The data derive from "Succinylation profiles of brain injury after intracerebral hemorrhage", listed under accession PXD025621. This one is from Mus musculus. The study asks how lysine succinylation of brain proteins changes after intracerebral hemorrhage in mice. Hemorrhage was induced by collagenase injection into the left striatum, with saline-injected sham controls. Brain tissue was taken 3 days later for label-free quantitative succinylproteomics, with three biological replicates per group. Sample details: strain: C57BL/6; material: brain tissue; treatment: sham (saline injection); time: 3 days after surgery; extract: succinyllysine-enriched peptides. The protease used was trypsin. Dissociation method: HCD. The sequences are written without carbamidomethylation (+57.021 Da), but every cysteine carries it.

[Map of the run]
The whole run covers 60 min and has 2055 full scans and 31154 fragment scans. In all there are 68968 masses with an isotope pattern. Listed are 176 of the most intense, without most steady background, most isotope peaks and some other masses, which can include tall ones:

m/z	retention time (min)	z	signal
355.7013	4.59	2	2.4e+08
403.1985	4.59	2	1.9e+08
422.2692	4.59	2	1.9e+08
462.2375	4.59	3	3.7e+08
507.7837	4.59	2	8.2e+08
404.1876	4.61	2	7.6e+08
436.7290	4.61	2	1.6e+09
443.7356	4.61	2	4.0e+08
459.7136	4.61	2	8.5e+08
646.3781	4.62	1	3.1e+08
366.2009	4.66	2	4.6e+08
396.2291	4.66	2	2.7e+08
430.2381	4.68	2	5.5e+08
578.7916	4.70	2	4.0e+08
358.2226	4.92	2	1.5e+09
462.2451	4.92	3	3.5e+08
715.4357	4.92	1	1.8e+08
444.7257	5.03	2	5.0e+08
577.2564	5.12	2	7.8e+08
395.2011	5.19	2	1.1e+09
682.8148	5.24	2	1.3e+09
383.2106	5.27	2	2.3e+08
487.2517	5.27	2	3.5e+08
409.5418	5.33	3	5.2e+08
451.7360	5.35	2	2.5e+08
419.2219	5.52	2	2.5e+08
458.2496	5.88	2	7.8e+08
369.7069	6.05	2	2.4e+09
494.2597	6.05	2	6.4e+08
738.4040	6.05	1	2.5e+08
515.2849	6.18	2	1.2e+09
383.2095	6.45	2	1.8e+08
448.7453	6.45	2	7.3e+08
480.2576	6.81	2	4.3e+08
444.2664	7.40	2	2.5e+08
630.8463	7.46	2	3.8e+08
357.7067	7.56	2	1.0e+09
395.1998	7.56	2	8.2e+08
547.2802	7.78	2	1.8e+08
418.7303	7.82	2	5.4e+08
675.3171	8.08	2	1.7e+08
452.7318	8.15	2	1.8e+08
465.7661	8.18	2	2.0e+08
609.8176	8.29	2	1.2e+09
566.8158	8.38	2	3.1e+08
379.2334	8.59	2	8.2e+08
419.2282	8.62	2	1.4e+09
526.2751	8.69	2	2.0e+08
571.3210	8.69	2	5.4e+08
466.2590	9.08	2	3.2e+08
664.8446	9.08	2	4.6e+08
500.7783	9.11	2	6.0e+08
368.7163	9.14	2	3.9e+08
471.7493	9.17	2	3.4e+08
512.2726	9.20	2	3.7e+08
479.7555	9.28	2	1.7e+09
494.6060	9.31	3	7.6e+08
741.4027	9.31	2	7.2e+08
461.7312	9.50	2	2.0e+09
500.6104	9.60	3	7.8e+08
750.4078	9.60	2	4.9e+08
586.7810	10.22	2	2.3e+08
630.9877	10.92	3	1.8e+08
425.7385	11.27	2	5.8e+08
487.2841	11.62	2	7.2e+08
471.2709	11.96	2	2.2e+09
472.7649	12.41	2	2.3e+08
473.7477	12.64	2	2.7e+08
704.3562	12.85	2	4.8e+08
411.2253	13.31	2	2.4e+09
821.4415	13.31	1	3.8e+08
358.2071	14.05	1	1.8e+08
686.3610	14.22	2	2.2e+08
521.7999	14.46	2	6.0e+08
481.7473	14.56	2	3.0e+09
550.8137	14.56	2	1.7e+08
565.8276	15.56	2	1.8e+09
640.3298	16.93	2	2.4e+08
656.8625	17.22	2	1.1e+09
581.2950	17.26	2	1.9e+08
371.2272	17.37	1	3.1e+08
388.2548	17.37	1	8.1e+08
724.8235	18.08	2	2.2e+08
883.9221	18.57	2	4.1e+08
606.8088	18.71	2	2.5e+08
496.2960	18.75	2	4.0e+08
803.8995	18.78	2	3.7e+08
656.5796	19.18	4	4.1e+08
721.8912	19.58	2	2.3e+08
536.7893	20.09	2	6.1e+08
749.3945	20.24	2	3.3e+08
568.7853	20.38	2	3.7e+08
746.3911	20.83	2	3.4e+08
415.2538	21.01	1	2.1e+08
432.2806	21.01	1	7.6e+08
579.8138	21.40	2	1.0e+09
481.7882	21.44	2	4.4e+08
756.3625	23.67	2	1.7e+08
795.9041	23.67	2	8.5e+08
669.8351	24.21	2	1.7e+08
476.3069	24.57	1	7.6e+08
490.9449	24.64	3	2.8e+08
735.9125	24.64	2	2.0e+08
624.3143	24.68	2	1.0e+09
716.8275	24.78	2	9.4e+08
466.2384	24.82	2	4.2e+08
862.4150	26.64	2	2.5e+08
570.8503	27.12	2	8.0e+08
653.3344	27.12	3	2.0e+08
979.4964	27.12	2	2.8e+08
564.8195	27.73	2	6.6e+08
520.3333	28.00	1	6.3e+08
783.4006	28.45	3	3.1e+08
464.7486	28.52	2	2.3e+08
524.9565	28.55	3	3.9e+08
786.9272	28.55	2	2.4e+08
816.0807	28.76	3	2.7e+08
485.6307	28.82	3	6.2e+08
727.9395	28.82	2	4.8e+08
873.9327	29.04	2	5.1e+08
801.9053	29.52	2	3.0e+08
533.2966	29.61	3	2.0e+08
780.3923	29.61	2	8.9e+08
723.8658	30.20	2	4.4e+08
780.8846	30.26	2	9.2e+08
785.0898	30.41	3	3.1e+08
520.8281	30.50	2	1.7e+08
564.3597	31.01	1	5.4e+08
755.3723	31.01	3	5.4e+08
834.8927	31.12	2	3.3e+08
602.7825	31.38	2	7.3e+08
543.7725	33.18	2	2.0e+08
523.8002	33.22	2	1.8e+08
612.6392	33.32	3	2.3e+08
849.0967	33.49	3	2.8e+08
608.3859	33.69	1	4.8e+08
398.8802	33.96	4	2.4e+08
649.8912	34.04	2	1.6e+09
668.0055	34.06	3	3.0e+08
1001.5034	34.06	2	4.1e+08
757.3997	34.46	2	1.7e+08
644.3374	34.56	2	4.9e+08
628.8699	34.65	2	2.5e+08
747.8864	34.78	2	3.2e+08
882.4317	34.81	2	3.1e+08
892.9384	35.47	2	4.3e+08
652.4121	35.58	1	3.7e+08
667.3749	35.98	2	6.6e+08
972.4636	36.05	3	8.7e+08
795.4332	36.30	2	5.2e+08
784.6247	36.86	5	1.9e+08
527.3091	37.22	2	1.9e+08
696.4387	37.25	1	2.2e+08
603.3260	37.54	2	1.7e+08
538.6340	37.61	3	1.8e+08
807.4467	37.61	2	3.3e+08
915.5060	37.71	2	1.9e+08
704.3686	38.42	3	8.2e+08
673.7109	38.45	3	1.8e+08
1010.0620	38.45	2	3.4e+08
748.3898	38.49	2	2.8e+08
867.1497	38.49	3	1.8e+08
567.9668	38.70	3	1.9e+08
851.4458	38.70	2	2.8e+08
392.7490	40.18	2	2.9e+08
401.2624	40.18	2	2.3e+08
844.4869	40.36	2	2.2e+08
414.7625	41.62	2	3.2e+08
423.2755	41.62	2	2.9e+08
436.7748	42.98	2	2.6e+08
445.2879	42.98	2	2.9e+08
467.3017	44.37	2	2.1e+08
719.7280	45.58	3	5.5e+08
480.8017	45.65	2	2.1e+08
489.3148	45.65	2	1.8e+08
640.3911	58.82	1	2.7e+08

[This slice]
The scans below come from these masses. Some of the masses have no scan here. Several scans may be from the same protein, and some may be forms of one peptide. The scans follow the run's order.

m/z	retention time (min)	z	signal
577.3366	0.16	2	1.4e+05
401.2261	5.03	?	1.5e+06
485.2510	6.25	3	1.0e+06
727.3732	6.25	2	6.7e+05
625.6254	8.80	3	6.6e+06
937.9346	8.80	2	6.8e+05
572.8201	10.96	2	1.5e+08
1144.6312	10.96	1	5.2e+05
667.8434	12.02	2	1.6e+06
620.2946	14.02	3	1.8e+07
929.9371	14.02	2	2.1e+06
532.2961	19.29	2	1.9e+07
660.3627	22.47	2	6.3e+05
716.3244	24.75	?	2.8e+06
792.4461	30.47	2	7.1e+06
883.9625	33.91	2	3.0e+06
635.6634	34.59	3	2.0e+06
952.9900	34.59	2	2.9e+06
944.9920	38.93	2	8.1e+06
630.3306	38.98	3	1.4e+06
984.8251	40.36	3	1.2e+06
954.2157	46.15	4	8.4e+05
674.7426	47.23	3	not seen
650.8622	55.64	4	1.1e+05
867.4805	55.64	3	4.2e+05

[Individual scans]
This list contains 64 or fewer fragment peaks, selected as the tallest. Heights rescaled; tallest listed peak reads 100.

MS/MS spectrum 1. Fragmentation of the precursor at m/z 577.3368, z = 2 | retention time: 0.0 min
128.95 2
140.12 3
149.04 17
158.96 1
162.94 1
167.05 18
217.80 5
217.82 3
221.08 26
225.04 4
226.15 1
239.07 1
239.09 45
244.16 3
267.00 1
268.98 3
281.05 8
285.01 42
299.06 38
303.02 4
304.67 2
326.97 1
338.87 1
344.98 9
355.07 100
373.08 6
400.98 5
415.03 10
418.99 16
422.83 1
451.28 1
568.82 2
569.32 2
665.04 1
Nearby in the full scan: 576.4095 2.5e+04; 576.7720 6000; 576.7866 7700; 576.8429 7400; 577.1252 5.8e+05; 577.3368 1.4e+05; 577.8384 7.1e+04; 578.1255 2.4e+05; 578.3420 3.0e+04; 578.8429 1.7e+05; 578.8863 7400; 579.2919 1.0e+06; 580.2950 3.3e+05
Peak assignments: nothing assigned
Call: unknown

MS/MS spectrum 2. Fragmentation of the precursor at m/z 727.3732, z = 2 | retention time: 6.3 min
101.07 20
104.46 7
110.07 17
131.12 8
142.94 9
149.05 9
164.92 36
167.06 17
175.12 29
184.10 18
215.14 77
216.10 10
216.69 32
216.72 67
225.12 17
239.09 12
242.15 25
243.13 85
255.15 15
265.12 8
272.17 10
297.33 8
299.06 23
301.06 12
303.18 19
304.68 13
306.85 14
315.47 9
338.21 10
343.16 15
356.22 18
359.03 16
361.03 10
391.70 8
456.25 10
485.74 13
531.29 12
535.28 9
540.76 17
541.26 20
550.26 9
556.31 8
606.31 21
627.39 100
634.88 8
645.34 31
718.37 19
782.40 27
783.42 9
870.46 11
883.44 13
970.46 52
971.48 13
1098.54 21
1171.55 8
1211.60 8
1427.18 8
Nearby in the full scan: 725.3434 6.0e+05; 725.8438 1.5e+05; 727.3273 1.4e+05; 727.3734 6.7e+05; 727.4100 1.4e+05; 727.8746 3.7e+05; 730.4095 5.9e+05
Peak assignments: 175.12 [y1 +R], 303.18 [y2 +Q], 531.29 [y3 +K(succ)], 645.34 [y4 +N], 782.40 [y5 +H], 391.70 [y5 2+], 883.44 [y6 +T], 970.46 [y7 +S], 485.74 [y7 2+], 1098.54 [y8 +Q], 1211.60 [y9 +L], 606.31 [y9 2+], 243.13 [b2 +EL], 356.22 [b3 +L], 540.76 [y8-H2O 2+], 541.26 [y8-NH3 2+], 225.12 [b2-H2O], 338.21 [b3-H2O], 215.14 [a2], 718.37 [precursor-H2O 2+], 216.10 [internal-QS], 242.15 [internal-LQ], 343.16 [internal-NK(succ)], 101.07 [Imm-Q], 110.07 [Imm-H]
Call: ELLQSTHNK(succ)QR, 0.99

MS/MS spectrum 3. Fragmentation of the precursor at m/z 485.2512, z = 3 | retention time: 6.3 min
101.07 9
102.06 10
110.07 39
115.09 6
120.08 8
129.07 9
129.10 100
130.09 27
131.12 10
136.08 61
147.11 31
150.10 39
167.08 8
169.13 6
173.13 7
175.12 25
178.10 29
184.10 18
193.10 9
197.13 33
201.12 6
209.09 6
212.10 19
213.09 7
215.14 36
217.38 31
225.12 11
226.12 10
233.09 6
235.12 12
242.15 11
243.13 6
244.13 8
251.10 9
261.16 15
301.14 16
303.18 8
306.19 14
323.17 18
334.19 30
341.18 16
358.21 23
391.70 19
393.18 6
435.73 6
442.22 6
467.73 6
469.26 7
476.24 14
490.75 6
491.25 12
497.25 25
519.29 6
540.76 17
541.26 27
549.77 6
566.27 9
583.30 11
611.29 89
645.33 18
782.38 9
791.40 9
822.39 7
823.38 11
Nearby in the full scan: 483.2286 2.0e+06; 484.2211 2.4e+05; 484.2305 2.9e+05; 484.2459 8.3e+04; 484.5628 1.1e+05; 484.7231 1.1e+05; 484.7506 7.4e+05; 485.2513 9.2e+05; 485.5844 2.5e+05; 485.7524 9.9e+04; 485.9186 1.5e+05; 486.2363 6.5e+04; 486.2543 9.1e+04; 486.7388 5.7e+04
Same neutral mass as scan 2, in a different charge state and at about the same time. Recurring here: that scan's b2, y1, y2, y4, y5 and y5 2+.
Peak assignments: 175.12 [y1 +R], 303.18 [y2 +Q], 645.33 [y4 +NK(succ)], 323.17 [y4 2+], 782.38 [y5 +H], 391.70 [y5 2+], 442.22 [y6 2+ +T], 549.77 [y8 2+ +QS], 243.13 [b2 +EL], 540.76 [y8-H2O 2+], 541.26 [y8-NH3 2+], 225.12 [b2-H2O], 791.40 [b7-H2O], 102.06 [a1], 215.14 [a2], 101.07 [Imm-Q], 110.07 [Imm-H]
Call: ELLQSTHNK(succ)QR, 0.99

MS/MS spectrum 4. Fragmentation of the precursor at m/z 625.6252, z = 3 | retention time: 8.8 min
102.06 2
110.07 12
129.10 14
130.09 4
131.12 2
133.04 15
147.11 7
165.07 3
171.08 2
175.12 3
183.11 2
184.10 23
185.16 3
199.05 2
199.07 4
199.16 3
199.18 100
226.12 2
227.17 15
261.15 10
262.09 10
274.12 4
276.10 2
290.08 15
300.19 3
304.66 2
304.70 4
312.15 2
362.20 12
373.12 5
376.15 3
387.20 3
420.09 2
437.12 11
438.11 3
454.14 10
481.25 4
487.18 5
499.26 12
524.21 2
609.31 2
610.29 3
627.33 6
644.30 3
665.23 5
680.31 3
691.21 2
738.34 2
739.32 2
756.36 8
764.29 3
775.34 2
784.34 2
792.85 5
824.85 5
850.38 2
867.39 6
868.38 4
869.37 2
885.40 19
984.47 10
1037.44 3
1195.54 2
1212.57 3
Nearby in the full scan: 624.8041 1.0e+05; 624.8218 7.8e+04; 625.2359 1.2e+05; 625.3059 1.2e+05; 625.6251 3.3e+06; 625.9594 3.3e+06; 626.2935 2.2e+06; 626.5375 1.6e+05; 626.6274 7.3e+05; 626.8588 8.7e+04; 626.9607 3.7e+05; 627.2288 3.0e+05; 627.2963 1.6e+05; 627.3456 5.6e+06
Peak assignments: 147.11 [y1 +K], 261.15 [y2 +N], 362.20 [y3 +T], 499.26 [y4 +H], 756.36 [y6 +EQ], 885.40 [y7 +E], 984.47 [y8 +V], 1212.57 [y9 +K(succ)], 680.31 [y10 2+ +M(ox)], 824.85 [y12 2+ +CE], 227.17 [b2 +LI], 387.20 [b3 +C], 129.10 [y1-H2O], 130.09 [y1-NH3], 481.25 [y4-H2O], 609.31 [y5-H2O], 610.29 [y5-NH3], 738.34 [y6-H2O], 739.32 [y6-NH3], 867.39 [y7-H2O], 868.38 [y7-NH3], 1195.54 [y9-NH3], 792.85 [y12-CH4SO 2+], 199.18 [a2], 262.09 [internal-CE-CO], 274.12 [internal-IC], 290.08 [internal-CE], 376.15 [internal-M(ox)K(succ)], 437.12 [internal-CEM(ox)], 524.21 [internal-EEQH], 665.23 [internal-CEM(ox)K(succ)], 102.06 [Imm-E], 110.07 [Imm-H], 133.04 [Imm-C(cam)]
Call: LICEM(ox)K(succ)VEEQHTNK, 0.99

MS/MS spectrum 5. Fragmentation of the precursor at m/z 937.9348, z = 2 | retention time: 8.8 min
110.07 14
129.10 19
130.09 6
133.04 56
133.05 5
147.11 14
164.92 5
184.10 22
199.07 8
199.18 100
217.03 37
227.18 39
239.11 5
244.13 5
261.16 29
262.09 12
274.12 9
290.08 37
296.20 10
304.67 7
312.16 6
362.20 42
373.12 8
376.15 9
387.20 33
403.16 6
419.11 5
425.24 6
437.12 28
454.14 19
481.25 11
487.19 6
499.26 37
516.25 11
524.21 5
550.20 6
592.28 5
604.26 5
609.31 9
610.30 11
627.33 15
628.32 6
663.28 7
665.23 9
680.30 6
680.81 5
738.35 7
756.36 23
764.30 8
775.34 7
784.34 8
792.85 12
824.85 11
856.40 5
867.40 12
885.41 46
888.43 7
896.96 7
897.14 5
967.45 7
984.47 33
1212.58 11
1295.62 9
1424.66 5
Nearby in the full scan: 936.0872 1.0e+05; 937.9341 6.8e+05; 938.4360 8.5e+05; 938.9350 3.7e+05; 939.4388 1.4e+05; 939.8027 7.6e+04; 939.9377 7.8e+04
Same neutral mass as scan 4, at another charge and at about the same time. Shared peaks include that scan's y2, y3, y4, y6, y7, y8, y9 and y12 2+.
Peak assignments: 147.11 [y1 +K], 261.16 [y2 +N], 362.20 [y3 +T], 499.26 [y4 +H], 756.36 [y6 +EQ], 885.41 [y7 +E], 984.47 [y8 +V], 1212.58 [y9 +K(succ)], 824.85 [y12 2+ +CEM(ox)], 227.18 [b2 +LI], 387.20 [b3 +C], 516.25 [b4 +E], 663.28 [b5 +M(ox)], 129.10 [y1-H2O], 130.09 [y1-NH3], 244.13 [y2-NH3], 481.25 [y4-H2O], 609.31 [y5-H2O], 610.30 [y5-NH3], 738.35 [y6-H2O], 867.40 [y7-H2O], 967.45 [y8-NH3], 1295.62 [y10-CH4SO], 1424.66 [y11-CH4SO], 792.85 [y12-CH4SO 2+], 680.30 [b10-NH3 2+], 199.18 [a2], 239.11 [internal-HT], 262.09 [internal-CE-CO], 274.12 [internal-IC], 290.08 [internal-CE], 376.15 [internal-M(ox)K(succ)], 403.16 [internal-ICE], 437.12 [internal-CEM(ox)], 524.21 [internal-EEQH], 550.20 [internal-ICEM(ox)], 604.26 [internal-EM(ox)K(succ)V], 665.23 [internal-CEM(ox)K(succ)], 110.07 [Imm-H], 133.04 [Imm-C(cam)]
Call: LICEM(ox)K(succ)VEEQHTNK, 0.99

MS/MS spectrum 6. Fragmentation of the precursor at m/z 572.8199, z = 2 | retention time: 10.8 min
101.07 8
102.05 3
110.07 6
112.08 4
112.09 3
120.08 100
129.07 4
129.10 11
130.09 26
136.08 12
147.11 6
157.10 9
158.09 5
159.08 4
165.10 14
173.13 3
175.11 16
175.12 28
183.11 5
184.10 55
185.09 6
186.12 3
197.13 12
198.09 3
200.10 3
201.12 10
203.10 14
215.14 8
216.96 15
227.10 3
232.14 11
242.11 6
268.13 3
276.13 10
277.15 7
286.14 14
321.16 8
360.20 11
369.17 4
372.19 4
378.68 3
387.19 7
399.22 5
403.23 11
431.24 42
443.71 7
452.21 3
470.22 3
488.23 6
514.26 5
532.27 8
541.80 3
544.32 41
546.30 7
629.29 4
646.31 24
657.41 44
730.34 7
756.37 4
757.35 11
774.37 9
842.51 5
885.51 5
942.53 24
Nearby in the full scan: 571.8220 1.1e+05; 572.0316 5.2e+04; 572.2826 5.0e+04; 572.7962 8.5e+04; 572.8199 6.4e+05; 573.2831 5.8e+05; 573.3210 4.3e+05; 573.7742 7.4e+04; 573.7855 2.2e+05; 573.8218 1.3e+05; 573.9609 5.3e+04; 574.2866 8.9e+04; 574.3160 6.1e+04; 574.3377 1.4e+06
Peak assignments: 175.12 [y1 +R], 232.14 [y2 +G], 360.20 [y3 +Q], 431.24 [y4 +A], 544.32 [y5 +I], 657.41 [y6 +L], 885.51 [y7 +K(succ)], 942.53 [y8 +G], 203.10 [b2 +TT], 488.23 [b4 +GK(succ)], 158.09 [y1-NH3], 185.09 [b2-H2O], 242.11 [b3-H2O], 470.22 [b4-H2O], 175.11 [a2], 369.17 [internal-TGK(succ)-H2O], 387.19 [internal-TGK(succ)], 399.22 [internal-GK(succ)L], 101.07 [Imm-Q], 112.09 [Imm-R-NH3]
Call: TTGK(succ)LIAQGR, 0.99

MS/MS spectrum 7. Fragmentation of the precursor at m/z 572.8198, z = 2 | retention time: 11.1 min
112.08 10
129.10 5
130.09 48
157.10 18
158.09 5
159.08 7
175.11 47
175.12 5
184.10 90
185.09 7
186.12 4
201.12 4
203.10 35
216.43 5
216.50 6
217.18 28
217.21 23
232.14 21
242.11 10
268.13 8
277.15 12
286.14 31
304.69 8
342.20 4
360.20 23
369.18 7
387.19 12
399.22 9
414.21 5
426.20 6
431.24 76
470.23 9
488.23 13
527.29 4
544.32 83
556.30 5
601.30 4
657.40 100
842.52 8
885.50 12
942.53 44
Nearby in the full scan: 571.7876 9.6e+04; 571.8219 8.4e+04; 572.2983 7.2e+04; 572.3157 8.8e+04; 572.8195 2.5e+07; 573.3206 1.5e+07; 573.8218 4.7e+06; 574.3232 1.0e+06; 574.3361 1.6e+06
Same precursor as scan 6 and at about the same time. Recurring here: that scan's b2, b4, y2, y3, y4, y5, y6 and y8.
Peak assignments: 232.14 [y2 +GR], 360.20 [y3 +Q], 431.24 [y4 +A], 544.32 [y5 +I], 657.40 [y6 +L], 942.53 [y8 +GK(succ)], 203.10 [b2 +TT], 488.23 [b4 +GK(succ)], 158.09 [y1-NH3], 414.21 [y4-NH3], 527.29 [y5-NH3], 185.09 [b2-H2O], 242.11 [b3-H2O], 470.23 [b4-H2O], 175.11 [a2], 159.08 [internal-TG], 286.14 [internal-GK(succ)], 369.18 [internal-TGK(succ)-H2O], 387.19 [internal-TGK(succ)], 399.22 [internal-GK(succ)L]
Call: TTGK(succ)LIAQGR, 0.99

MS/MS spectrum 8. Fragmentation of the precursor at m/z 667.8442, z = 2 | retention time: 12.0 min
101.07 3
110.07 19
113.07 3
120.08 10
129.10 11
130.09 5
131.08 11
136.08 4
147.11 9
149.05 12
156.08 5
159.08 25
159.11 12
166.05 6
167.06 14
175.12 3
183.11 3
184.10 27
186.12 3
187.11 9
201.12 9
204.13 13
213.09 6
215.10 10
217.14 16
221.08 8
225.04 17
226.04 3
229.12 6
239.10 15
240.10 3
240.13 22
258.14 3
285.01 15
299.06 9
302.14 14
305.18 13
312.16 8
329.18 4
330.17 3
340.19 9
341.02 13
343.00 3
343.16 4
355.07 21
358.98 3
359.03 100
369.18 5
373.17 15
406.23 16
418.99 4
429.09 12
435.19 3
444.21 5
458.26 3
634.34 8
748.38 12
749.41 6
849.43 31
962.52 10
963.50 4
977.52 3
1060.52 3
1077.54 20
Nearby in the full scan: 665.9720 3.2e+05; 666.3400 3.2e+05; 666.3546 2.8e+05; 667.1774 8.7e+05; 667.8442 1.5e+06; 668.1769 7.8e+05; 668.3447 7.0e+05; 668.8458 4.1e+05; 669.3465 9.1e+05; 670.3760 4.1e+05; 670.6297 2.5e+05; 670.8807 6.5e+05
Peak assignments: 147.11 [y1 +K], 204.13 [y2 +G], 305.18 [y3 +T], 406.23 [y4 +T], 634.34 [y5 +K(succ)], 748.38 [y6 +N], 849.43 [y7 +T], 1077.54 [y9 +DL], 159.08 [b2 +AS], 258.14 [b3 +V], 373.17 [b4 +D], 129.10 [y1-H2O], 130.09 [y1-NH3], 186.12 [y2-H2O], 187.11 [y2-NH3], 1060.52 [y9-NH3], 240.13 [b3-H2O], 131.08 [a2], 302.14 [internal-SVD], 312.16 [internal-DLT-H2O], 329.18 [internal-LTN], 330.17 [internal-DLT], 444.21 [internal-TNK(succ)]
Call: ASVDLTNK(succ)TTGK, 0.90

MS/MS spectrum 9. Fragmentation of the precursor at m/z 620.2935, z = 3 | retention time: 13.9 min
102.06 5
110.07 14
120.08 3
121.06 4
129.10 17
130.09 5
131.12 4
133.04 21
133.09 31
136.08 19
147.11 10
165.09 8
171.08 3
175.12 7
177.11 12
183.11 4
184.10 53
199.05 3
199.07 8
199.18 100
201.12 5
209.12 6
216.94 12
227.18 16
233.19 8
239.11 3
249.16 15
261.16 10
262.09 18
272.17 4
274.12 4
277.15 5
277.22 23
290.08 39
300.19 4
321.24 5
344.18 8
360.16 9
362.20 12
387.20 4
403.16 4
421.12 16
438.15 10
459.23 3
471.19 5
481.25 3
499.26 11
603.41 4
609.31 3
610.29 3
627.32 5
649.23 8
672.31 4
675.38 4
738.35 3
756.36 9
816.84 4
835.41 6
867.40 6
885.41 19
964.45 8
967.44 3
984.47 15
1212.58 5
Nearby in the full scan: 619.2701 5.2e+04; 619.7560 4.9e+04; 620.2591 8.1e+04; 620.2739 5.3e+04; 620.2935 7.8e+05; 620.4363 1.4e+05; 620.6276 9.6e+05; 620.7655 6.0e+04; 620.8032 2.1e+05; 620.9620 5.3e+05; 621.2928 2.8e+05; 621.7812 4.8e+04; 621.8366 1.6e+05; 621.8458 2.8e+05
Relative to scan 4, the neutral mass is about 16.00 Da lighter. The peaks in common include that scan's y1, y2, y3, y4, y6, y7, y8 and y9. Shifted by that mass, divided by the ion's charge: scan 4's y10 2+ to 672.31, y12 2+ to 816.84.
Peak assignments: 147.11 [y1 +K], 261.16 [y2 +N], 362.20 [y3 +T], 499.26 [y4 +H], 627.32 [y5 +Q], 756.36 [y6 +E], 885.41 [y7 +E], 984.47 [y8 +V], 1212.58 [y9 +K(succ)], 672.31 [y10 2+ +M], 816.84 [y12 2+ +CE], 227.18 [b2 +LI], 387.20 [b3 +C], 129.10 [y1-H2O], 130.09 [y1-NH3], 481.25 [y4-H2O], 609.31 [y5-H2O], 610.29 [y5-NH3], 738.35 [y6-H2O], 867.40 [y7-H2O], 967.44 [y8-NH3], 199.18 [a2], 403.16 [internal-ICE], 421.12 [internal-CEM], 459.23 [internal-MK(succ)V], 649.23 [internal-CEMK(succ)], 102.06 [Imm-E], 110.07 [Imm-H], 133.04 [Imm-C(cam)]
Call: LICEMK(succ)VEEQHTNK, 0.99

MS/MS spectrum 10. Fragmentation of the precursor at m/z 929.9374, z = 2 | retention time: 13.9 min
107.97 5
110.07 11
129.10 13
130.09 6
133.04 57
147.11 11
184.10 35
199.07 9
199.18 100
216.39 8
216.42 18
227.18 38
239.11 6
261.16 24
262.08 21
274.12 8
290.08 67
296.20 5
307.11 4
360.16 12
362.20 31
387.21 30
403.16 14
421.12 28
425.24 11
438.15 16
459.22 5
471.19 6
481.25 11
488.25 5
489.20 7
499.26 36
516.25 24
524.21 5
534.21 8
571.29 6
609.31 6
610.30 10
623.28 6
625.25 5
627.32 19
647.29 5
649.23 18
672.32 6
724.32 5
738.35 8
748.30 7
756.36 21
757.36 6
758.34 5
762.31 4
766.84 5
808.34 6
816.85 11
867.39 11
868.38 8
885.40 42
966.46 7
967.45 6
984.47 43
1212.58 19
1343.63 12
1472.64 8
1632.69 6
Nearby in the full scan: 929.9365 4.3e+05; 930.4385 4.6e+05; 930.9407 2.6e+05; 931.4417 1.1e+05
Same neutral mass as scan 9, at another charge and at about the same time. Recurring here: that scan's y4, y5, y6, y7, y8, y9, y10 2+ and y12 2+.
Peak assignments: 147.11 [y1 +K], 261.16 [y2 +N], 362.20 [y3 +T], 499.26 [y4 +H], 627.32 [y5 +Q], 756.36 [y6 +E], 885.40 [y7 +E], 984.47 [y8 +V], 1212.58 [y9 +K(succ)], 1343.63 [y10 +M], 672.32 [y10 2+], 1632.69 [y12 +CE], 816.85 [y12 2+], 227.18 [b2 +LI], 387.21 [b3 +C], 516.25 [b4 +E], 647.29 [b5 +M], 129.10 [y1-H2O], 130.09 [y1-NH3], 481.25 [y4-H2O], 609.31 [y5-H2O], 610.30 [y5-NH3], 738.35 [y6-H2O], 867.39 [y7-H2O], 868.38 [y7-NH3], 966.46 [y8-H2O], 967.45 [y8-NH3], 808.34 [y12-NH3 2+], 199.18 [a2], 488.25 [a4], 239.11 [internal-HT], 262.08 [internal-CE-CO], 274.12 [internal-IC], 290.08 [internal-CE], 360.16 [internal-MK(succ)], 403.16 [internal-ICE], 421.12 [internal-CEM], 459.22 [internal-MK(succ)V], 471.19 [internal-EMK(succ)-H2O], 489.20 [internal-EMK(succ)], 524.21 [internal-EEQH], 534.21 [internal-ICEM], 649.23 [internal-CEMK(succ)], 110.07 [Imm-H], 133.04 [Imm-C(cam)]
Call: LICEMK(succ)VEEQHTNK, 0.99

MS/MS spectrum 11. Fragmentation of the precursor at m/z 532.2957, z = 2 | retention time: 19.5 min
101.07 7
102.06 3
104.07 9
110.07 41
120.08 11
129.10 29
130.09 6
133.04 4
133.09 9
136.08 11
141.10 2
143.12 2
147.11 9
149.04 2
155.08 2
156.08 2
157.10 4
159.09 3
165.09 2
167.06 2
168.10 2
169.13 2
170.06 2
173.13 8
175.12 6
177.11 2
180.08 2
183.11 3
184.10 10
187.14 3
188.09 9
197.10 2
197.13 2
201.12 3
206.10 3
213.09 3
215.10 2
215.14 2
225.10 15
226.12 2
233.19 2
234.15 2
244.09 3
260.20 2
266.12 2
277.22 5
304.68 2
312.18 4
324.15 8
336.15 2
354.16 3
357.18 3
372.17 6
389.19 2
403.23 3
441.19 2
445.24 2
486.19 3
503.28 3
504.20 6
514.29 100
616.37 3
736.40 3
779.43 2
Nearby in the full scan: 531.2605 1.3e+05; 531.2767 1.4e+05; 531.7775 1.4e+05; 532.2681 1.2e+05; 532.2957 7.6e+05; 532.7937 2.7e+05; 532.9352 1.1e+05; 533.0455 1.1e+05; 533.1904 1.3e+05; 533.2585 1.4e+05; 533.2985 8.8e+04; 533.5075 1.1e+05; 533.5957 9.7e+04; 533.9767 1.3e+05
Peak assignments: 147.11 [y1 +K], 260.20 [y2 +I], 503.28 [y4 +NE], 616.37 [y5 +L], 779.43 [y6 +Y], 157.10 [b2 +GV], 130.09 [y1-NH3], 445.24 [y7-H2O 2+], 129.10 [a2], 101.07 [Imm-Q], 102.06 [Imm-E], 136.08 [Imm-Y]
Call: GVQYLNEIK, 0.75

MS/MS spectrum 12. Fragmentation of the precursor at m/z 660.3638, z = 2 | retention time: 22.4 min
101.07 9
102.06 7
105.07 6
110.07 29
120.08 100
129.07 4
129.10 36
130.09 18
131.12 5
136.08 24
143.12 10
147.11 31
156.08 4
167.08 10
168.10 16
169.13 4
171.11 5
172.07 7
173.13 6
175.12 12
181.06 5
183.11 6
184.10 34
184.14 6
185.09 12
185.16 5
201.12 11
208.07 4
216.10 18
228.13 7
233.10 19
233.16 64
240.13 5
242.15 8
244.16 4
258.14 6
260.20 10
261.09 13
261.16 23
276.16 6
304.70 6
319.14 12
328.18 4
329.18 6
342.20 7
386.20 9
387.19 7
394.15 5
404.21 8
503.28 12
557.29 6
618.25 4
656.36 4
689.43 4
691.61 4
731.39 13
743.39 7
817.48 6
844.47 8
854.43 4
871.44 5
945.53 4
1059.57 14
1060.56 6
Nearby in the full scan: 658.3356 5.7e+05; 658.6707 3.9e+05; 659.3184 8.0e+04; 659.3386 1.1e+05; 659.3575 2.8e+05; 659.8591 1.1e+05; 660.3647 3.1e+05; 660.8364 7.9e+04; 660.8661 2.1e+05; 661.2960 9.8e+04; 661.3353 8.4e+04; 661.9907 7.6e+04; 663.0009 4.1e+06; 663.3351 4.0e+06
Peak assignments: 147.11 [y1 +K], 276.16 [y2 +E], 404.21 [y3 +Q], 503.28 [y4 +V], 731.39 [y5 +K(succ)], 844.47 [y6 +I], 1059.57 [y8 +SQ], 261.16 [b2 +FL], 129.10 [y1-H2O], 130.09 [y1-NH3], 258.14 [y2-H2O], 386.20 [y3-H2O], 387.19 [y3-NH3], 233.16 [a2], 173.13 [internal-LS-CO], 183.11 [internal-LS-H2O], 201.12 [internal-LS], 216.10 [internal-SQ], 228.13 [internal-VQ], 242.15 [internal-QI], 328.18 [internal-K(succ)V], 329.18 [internal-LSQ], 342.20 [internal-IK(succ)], 557.29 [internal-SQIK(succ)], 101.07 [Imm-Q], 102.06 [Imm-E], 120.08 [Imm-F]
Call: FLSQIK(succ)VQEK, 0.99

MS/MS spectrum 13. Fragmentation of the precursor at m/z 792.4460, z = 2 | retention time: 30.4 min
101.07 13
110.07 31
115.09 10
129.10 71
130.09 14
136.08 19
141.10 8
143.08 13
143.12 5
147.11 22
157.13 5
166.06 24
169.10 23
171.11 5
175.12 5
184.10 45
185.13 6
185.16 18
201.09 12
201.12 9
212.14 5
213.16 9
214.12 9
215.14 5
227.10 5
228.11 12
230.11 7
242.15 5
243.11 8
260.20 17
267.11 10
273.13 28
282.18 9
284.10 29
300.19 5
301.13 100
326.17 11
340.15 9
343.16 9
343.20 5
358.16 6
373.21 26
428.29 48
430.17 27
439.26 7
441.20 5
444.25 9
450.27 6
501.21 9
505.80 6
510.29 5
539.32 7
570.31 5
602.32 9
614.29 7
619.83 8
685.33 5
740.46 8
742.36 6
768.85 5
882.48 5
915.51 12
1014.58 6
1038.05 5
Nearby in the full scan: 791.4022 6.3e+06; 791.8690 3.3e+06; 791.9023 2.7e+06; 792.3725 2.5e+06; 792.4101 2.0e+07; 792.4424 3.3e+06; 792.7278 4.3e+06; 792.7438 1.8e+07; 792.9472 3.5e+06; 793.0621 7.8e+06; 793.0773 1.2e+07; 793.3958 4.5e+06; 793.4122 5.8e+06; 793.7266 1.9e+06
Peak assignments: 147.11 [y1 +K], 373.21 [y3 +PE], 444.25 [y4 +A], 602.32 [y6 +SA], 915.51 [y9 +TLV], 1014.58 [y10 +V], 213.16 [b2 +VL], 570.31 [b4 +EK(succ)], 129.10 [y1-H2O], 130.09 [y1-NH3], 185.16 [a2]
Call: VLEK(succ)VTLVSAAPEK, 0.90

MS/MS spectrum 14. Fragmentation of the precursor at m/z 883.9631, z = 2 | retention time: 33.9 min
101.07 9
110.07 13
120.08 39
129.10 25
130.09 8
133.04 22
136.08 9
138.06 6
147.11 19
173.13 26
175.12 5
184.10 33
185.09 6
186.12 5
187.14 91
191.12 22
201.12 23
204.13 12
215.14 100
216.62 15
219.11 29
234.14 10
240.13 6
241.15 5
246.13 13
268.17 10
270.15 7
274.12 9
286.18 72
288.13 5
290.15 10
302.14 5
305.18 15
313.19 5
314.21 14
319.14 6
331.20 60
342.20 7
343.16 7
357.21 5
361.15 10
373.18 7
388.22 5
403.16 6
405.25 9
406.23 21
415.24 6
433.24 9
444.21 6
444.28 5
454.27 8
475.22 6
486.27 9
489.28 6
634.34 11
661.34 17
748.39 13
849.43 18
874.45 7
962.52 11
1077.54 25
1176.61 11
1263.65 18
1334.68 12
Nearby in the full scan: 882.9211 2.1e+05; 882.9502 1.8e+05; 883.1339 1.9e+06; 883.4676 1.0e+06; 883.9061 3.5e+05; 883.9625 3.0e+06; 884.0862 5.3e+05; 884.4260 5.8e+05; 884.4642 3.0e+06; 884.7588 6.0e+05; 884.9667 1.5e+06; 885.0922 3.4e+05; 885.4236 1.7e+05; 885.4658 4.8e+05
Compared with scan 8, this peptide measures about 432.24 Da heavier. Shared peaks include that scan's y1, y2, y3, y4, y5, y6, y7 and y9.
Peak assignments: 147.11 [y1 +K], 204.13 [y2 +G], 305.18 [y3 +T], 406.23 [y4 +T], 634.34 [y5 +K(succ)], 748.39 [y6 +N], 849.43 [y7 +T], 962.52 [y8 +L], 1077.54 [y9 +D], 1176.61 [y10 +V], 1263.65 [y11 +S], 1334.68 [y12 +A], 215.14 [b2 +TL], 286.18 [b3 +A], 433.24 [b4 +F], 129.10 [y1-H2O], 130.09 [y1-NH3], 186.12 [y2-H2O], 388.22 [y4-H2O], 268.17 [b3-H2O], 415.24 [b4-H2O], 486.27 [b5-H2O], 187.14 [a2], 405.25 [a4], 191.12 [internal-AF-CO], 219.11 [internal-AF], 290.15 [internal-AFA], 343.16 [internal-NK(succ)], 120.08 [Imm-F]
Call: TLAFASVDLTNK(succ)TTGK, 0.99

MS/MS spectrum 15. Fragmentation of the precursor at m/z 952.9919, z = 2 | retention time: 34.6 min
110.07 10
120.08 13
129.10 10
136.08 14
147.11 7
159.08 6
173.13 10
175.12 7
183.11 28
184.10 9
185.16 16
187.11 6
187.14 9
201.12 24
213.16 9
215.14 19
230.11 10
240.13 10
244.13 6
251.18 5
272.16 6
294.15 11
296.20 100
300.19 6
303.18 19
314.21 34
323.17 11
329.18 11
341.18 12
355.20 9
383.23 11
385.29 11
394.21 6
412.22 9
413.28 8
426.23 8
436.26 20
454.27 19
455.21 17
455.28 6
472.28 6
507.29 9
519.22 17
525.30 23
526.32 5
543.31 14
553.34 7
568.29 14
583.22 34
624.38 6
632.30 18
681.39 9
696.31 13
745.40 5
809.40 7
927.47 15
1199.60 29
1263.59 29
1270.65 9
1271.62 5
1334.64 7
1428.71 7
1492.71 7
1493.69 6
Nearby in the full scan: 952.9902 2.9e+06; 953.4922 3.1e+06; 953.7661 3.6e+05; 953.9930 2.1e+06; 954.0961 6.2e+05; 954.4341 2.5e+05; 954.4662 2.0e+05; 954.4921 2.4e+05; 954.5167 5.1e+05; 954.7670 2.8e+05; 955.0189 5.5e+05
Peak assignments: 147.11 [y1 +K], 294.15 [y2 +M(ox)], 583.22 [y4 +CE], 696.31 [y5 +I], 809.40 [y6 +L], 1263.59 [y9 +PEK(succ)], 632.30 [y9 2+], 1334.64 [y10 +A], 1492.71 [y12 +SA], 201.12 [b2 +VT], 314.21 [b3 +L], 413.28 [b4 +V], 129.10 [y1-H2O], 519.22 [y4-CH4SO], 745.40 [y6-CH4SO], 1199.60 [y9-CH4SO], 1428.71 [y12-CH4SO], 183.11 [b2-H2O], 296.20 [b3-H2O], 553.34 [b6-H2O], 624.38 [b7-H2O], 173.13 [a2], 159.08 [internal-SA], 185.16 [internal-LV-CO], 187.11 [internal-VS], 187.14 [internal-TL-CO], 213.16 [internal-LV], 215.14 [internal-TL], 230.11 [internal-SAA], 240.13 [internal-AAP], 300.19 [internal-LVS], 329.18 [internal-VSAA], 455.21 [internal-PEK(succ)], 681.39 [internal-PEK(succ)LI]
Call: VTLVSAAPEK(succ)LICEM(ox)K, 0.99

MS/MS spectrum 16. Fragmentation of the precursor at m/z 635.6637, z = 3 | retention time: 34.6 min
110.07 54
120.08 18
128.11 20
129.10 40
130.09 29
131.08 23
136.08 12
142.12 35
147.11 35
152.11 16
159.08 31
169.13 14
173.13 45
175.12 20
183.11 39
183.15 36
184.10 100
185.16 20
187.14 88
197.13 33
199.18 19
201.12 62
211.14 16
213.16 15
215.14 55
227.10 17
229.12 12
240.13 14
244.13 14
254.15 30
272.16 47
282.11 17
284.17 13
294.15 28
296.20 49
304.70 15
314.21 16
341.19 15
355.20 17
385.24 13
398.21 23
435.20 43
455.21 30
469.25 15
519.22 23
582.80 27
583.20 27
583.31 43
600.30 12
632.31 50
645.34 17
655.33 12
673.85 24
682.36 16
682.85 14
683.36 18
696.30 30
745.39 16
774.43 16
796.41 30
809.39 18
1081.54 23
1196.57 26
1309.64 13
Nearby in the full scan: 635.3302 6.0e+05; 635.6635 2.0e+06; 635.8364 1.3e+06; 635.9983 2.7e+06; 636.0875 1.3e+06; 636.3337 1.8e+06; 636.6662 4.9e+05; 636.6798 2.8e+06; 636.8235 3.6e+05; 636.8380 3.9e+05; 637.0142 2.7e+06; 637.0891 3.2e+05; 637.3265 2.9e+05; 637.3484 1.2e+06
Same neutral mass as scan 15, at another charge and at about the same time. The peaks in common include scan 15's b2, b3, y1, y2, y5, y6 and y9 2+.
Peak assignments: 147.11 [y1 +K], 294.15 [y2 +M(ox)], 696.30 [y5 +ICE], 809.39 [y6 +L], 632.31 [y9 2+ +PEK(succ)], 201.12 [b2 +VT], 314.21 [b3 +L], 129.10 [y1-H2O], 130.09 [y1-NH3], 519.22 [y4-CH4SO], 745.39 [y6-CH4SO], 600.30 [y9-CH4SO 2+], 183.11 [b2-H2O], 296.20 [b3-H2O], 173.13 [a2], 240.13 [internal-AAP], 455.21 [internal-PEK(succ)]
Call: VTLVSAAPEK(succ)LICEM(ox)K, 0.90

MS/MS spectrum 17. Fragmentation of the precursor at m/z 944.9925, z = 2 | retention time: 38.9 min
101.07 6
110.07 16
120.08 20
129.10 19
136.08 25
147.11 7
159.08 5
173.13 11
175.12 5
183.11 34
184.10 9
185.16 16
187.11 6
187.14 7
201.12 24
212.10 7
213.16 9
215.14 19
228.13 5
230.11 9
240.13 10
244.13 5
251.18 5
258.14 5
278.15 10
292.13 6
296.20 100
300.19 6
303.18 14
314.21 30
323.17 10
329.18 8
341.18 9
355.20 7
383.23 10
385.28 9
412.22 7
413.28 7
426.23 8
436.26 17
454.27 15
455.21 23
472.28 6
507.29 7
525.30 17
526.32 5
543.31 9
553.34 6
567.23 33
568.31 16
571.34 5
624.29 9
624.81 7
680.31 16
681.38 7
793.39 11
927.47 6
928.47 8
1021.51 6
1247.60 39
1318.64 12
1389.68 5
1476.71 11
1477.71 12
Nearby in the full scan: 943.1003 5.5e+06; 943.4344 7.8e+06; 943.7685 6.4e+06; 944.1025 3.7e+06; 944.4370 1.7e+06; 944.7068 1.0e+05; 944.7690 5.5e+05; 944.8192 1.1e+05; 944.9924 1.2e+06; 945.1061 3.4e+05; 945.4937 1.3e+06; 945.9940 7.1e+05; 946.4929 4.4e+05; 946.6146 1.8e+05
Relative to scan 15, the neutral mass is about 16.00 Da lighter. Shared peaks include that scan's b2, b3, b4 and y1. Shifted by that mass: that scan's y2 to 278.15, y4 to 567.23, y5 to 680.31, y6 to 793.39, y9 to 1247.60.
Peak assignments: 147.11 [y1 +K], 278.15 [y2 +M], 567.23 [y4 +CE], 680.31 [y5 +I], 793.39 [y6 +L], 1021.51 [y7 +K(succ)], 1247.60 [y9 +PE], 1318.64 [y10 +A], 1389.68 [y11 +A], 1476.71 [y12 +S], 201.12 [b2 +VT], 314.21 [b3 +L], 413.28 [b4 +V], 129.10 [y1-H2O], 183.11 [b2-H2O], 296.20 [b3-H2O], 553.34 [b6-H2O], 173.13 [a2], 159.08 [internal-SA], 185.16 [internal-LV-CO], 187.11 [internal-VS], 187.14 [internal-TL-CO], 212.10 [internal-SAA-H2O], 213.16 [internal-LV], 215.14 [internal-TL], 230.11 [internal-SAA], 240.13 [internal-AAP], 258.14 [internal-VSA], 300.19 [internal-LVS], 329.18 [internal-VSAA], 455.21 [internal-PEK(succ)], 681.38 [internal-PEK(succ)LI], 1477.71 [y12 isotope]
Call: VTLVSAAPEK(succ)LICEMK, 0.99

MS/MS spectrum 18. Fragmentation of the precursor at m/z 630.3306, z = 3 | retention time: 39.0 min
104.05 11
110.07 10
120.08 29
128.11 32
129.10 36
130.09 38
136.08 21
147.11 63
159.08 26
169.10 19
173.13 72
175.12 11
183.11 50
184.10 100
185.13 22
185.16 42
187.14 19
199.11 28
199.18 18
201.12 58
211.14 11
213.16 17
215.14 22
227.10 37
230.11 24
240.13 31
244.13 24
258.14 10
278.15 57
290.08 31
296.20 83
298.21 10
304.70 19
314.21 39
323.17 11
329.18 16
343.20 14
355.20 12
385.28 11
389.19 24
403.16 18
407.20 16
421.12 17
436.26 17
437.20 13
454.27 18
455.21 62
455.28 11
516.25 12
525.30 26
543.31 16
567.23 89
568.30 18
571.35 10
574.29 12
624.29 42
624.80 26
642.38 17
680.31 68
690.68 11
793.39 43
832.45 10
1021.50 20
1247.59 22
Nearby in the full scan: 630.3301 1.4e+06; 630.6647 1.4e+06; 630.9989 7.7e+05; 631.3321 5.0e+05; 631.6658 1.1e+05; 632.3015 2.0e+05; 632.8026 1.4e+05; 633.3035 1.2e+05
The same neutral mass as scan 17, in a different charge state and at about the same time. Recurring here: that scan's b3, y1, y2, y4, y5, y6, y7 and y9.
Peak assignments: 147.11 [y1 +K], 278.15 [y2 +M], 407.20 [y3 +E], 567.23 [y4 +C], 680.31 [y5 +I], 793.39 [y6 +L], 1021.50 [y7 +K(succ)], 1247.59 [y9 +PE], 201.12 [b2 +VT], 314.21 [b3 +L], 571.35 [b6 +VSA], 642.38 [b7 +A], 129.10 [y1-H2O], 130.09 [y1-NH3], 389.19 [y3-H2O], 183.11 [b2-H2O], 296.20 [b3-H2O], 173.13 [a2], 159.08 [internal-SA], 169.10 [internal-AP], 185.16 [internal-LV-CO], 187.14 [internal-TL-CO], 199.11 [internal-PE-CO], 213.16 [internal-LV], 215.14 [internal-TL], 227.10 [internal-PE], 230.11 [internal-SAA], 240.13 [internal-AAP], 258.14 [internal-VSA], 290.08 [internal-CE], 329.18 [internal-VSAA], 403.16 [internal-ICE], 421.12 [internal-CEM], 437.20 [internal-PEK(succ)-H2O], 455.21 [internal-PEK(succ)], 516.25 [internal-LICE], 104.05 [Imm-M]
Call: VTLVSAAPEK(succ)LICEMK, 0.99

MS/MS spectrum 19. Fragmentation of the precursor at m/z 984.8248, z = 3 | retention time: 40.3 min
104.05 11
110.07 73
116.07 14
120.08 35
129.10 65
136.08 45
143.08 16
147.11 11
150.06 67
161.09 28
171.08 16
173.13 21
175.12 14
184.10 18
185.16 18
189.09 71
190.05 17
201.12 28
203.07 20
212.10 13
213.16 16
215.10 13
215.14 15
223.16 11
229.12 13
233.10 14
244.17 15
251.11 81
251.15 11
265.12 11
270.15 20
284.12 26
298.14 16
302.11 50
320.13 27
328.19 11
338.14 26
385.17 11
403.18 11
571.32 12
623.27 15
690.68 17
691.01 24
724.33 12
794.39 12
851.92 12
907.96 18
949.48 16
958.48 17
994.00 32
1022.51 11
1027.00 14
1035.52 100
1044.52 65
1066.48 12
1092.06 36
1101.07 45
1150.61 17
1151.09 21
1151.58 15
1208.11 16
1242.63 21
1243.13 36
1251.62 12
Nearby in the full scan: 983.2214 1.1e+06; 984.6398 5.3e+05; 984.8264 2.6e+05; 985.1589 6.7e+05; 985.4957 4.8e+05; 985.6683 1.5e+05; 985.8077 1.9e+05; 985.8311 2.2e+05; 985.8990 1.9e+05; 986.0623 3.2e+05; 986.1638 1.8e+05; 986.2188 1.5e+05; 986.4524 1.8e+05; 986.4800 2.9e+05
Peak assignments: 150.06 [y1 +M], 251.11 [y2 +T], 338.14 [y3 +S], 229.12 [b2 +VE], 724.33 [b6], 1066.48 [b8 +NK(succ)], 794.39 [b13 2+], 907.96 [b16 2+ +GGL], 958.48 [b17 2+ +T], 994.00 [b18 2+ +A], 1044.52 [b19 2+ +T], 1101.07 [b20 2+ +L], 1208.11 [b22 2+ +VD], 1251.62 [b23 2+ +S], 233.10 [y2-H2O], 320.13 [y3-H2O], 949.48 [b17-H2O 2+], 1035.52 [b19-H2O 2+], 1092.06 [b20-H2O 2+], 1242.63 [b23-H2O 2+], 1243.13 [b23-NH3 2+], 201.12 [a2], 161.09 [internal-ST-CO], 171.08 [internal-ST-H2O], 185.16 [internal-LV-CO], 189.09 [internal-ST], 203.07 [internal-DS], 213.16 [internal-LV], 215.10 [internal-VD], 215.14 [internal-TL], 223.16 [internal-LH-CO], 251.15 [internal-LH], 328.19 [internal-LVD], 403.18 [internal-DSIS], 104.05 [Imm-M], 110.07 [Imm-H]
Call: VEEQHTNK(succ)LGTLHGGLTATLVDSISTM, 0.90

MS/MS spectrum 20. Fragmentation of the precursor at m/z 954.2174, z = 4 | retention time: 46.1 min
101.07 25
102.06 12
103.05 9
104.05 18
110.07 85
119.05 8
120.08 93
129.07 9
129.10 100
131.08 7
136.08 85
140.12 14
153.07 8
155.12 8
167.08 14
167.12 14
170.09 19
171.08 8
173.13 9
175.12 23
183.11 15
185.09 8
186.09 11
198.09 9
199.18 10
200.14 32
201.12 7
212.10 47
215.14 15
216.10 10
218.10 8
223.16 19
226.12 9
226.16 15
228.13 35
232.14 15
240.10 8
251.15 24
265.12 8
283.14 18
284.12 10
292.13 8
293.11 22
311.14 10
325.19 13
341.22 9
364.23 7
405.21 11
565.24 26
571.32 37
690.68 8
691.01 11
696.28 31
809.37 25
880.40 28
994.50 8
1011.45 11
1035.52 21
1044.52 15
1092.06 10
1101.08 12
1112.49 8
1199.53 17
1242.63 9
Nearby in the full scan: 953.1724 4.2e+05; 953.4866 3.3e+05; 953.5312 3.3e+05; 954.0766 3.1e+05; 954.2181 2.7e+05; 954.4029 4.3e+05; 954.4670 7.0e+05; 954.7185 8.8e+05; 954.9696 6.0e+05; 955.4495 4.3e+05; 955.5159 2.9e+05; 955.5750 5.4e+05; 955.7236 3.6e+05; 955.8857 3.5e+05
Compared with scan 19, this peptide measures about 861.39 Da heavier. Shared peaks include that scan's b19 2+. Moved by the same mass: that scan's y1 to 1011.45 (y8 here), y2 to 1112.49 (y9 here), y3 to 1199.53 (y10 here).
Peak assignments: 175.12 [y1 +R], 405.21 [y3 +TE], 565.24 [y4 +C], 696.28 [y5 +M], 809.37 [y6 +L], 880.40 [y7 +A], 1011.45 [y8 +M], 1112.49 [y9 +T], 1199.53 [y10 +S], 1044.52 [b19 2+], 1035.52 [b19-H2O 2+], 1092.06 [b20-H2O 2+], 1242.63 [b23-H2O 2+], 201.12 [a2], 228.13 [internal-GGL], 101.07 [Imm-Q], 102.06 [Imm-E], 104.05 [Imm-M], 110.07 [Imm-H]
Call: VEEQHTNK(succ)LGTLHGGLTATLVDSISTMALMCTER, 0.90

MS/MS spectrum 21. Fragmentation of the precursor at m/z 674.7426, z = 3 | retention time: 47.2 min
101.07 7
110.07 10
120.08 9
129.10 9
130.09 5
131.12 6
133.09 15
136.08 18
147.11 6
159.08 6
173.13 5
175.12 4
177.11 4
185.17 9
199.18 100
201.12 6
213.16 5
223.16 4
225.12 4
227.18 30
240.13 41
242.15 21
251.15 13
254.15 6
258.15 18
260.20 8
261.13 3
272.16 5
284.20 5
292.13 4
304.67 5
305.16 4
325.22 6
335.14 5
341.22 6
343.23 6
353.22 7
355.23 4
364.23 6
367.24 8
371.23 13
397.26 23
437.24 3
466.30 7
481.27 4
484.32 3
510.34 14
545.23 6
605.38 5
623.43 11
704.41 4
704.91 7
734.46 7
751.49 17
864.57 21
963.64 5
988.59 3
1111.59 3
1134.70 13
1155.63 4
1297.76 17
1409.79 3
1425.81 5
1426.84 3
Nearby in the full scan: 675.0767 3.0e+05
Peak assignments: 147.11 [y1 +K], 260.20 [y2 +L], 397.26 [y3 +H], 510.34 [y4 +L], 623.43 [y5 +L], 751.49 [y6 +Q], 864.57 [y7 +I], 963.64 [y8 +V], 1134.70 [y10 +GN], 1297.76 [y11 +Y], 227.18 [b2 +LL], 284.20 [b3 +G], 484.32 [b5 +TV], 129.10 [y1-H2O], 130.09 [y1-NH3], 734.46 [y6-NH3], 704.91 [y12-NH3 2+], 367.24 [b4-H2O], 466.30 [b5-H2O], 199.18 [a2], 159.08 [internal-GT], 173.13 [internal-TV-CO], 185.17 [internal-VI-CO], 201.12 [internal-TV], 213.16 [internal-VI], 223.16 [internal-LH-CO], 240.13 [internal-GTV-H2O], 242.15 [internal-IQ], 251.15 [internal-LH], 254.15 [internal-LGT-H2O], 258.15 [internal-GTV], 272.16 [internal-LGT], 292.13 [internal-QY], 335.14 [internal-YGN], 341.22 [internal-VIQ], 355.23 [internal-IQL], 364.23 [internal-LLH], 371.23 [internal-LGTV], 101.07 [Imm-Q], 110.07 [Imm-H], 136.08 [Imm-Y]
Call: LLGTVIQYGNVIQLLHLK, 0.99

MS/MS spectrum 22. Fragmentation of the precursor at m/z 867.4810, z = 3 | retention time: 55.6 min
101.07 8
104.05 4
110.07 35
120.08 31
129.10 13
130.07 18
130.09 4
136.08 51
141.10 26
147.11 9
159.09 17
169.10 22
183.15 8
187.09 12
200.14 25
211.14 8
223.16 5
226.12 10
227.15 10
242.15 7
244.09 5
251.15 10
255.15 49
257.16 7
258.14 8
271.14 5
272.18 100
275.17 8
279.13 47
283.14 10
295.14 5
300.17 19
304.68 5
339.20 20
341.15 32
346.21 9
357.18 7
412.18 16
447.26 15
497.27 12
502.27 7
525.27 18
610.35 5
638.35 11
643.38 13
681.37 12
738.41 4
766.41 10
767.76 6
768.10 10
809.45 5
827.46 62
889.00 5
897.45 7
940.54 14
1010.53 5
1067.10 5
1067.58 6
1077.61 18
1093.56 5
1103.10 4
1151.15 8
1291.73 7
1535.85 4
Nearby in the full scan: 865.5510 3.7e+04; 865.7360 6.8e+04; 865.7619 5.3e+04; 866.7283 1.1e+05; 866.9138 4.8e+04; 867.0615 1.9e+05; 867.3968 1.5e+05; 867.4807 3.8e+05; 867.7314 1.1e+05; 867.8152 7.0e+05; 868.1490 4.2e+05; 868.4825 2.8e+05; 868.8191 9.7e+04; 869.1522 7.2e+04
Peak assignments: 147.11 [y1 +K], 275.17 [y2 +Q], 346.21 [y3 +A], 447.26 [y4 +T], 643.38 [y6 +PV], 827.46 [y8 +PS], 940.54 [y9 +L], 1077.61 [y10 +H], 1291.73 [y12 +TI], 1535.85 [y14 +MI], 889.00 [y16 2+ +LQ], 1067.10 [y20 2+], 767.76 [y22 3+ +PA], 300.17 [b2 +WL], 129.10 [y1-H2O], 130.09 [y1-NH3], 257.16 [y2-H2O], 258.14 [y2-NH3], 809.45 [y8-H2O], 272.18 [a2], 226.12 [internal-PAG], 244.09 [internal-AGD], 339.20 [internal-LPAG], 341.15 [internal-PAGD], 357.18 [internal-GDAL], 412.18 [internal-PAGDA], 497.27 [internal-PVTAQ], 525.27 [internal-PAGDAL], 101.07 [Imm-Q], 104.05 [Imm-M], 110.07 [Imm-H], 159.09 [Imm-W], 768.10 [y22 3+ isotope]
Call: WLPAGDALLQMITIHLPSPVTAQK, 0.99

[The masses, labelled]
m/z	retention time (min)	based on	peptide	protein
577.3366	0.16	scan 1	not assigned	-
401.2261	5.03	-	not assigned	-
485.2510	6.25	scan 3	ELLQSTHNK(succ)QR	Dap3
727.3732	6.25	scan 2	ELLQSTHNK(succ)QR	Dap3
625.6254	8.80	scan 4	LICEM(ox)K(succ)VEEQHTNK	Acot13
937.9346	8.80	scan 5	LICEM(ox)K(succ)VEEQHTNK	Acot13
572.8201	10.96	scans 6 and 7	TTGK(succ)LIAQGR	Acot13
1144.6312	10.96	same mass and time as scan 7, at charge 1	TTGK(succ)LIAQGR	Acot13
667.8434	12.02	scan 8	ASVDLTNK(succ)TTGK	Acot13
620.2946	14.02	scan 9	LICEMK(succ)VEEQHTNK	Acot13
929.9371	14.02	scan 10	LICEMK(succ)VEEQHTNK	Acot13
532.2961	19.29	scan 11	GVQYLNEIK (uncertain)	Eef2, if the peptide is right
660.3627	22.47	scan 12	FLSQIK(succ)VQEK	Dap3
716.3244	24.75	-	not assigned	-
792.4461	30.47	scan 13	VLEK(succ)VTLVSAAPEK	Acot13
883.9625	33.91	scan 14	TLAFASVDLTNK(succ)TTGK	Acot13
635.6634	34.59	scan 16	VTLVSAAPEK(succ)LICEM(ox)K	Acot13
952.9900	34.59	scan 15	VTLVSAAPEK(succ)LICEM(ox)K	Acot13
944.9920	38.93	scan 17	VTLVSAAPEK(succ)LICEMK	Acot13
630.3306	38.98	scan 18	VTLVSAAPEK(succ)LICEMK	Acot13
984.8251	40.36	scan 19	VEEQHTNK(succ)LGTLHGGLTATLVDSISTM	Acot13
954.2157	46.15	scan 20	VEEQHTNK(succ)LGTLHGGLTATLVDSISTMALMCTER	Acot13
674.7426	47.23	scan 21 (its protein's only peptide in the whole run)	LLGTVIQYGNVIQLLHLK	Itpr1 (rests on one peptide)
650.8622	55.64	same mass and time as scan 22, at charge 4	WLPAGDALLQMITIHLPSPVTAQK	Eef2
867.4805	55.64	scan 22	WLPAGDALLQMITIHLPSPVTAQK	Eef2

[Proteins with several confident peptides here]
- Scans 2, 3 and 12: 2 peptides of Small ribosomal subunit protein mS29 (Dap3, Q9ER88). These scans cover residues 160-170 and 191-200 of its 391 residues.
- Scans 4, 5, 6, 7, 8, 9, 10, 13, 14, 15, 16, 17, 18, 19 and 20: 8 peptides of Acyl-coenzyme A thioesterase 13 (Acot13, Q9CQR4). These scans cover residues 24-77 and 112-133 of its 140 residues.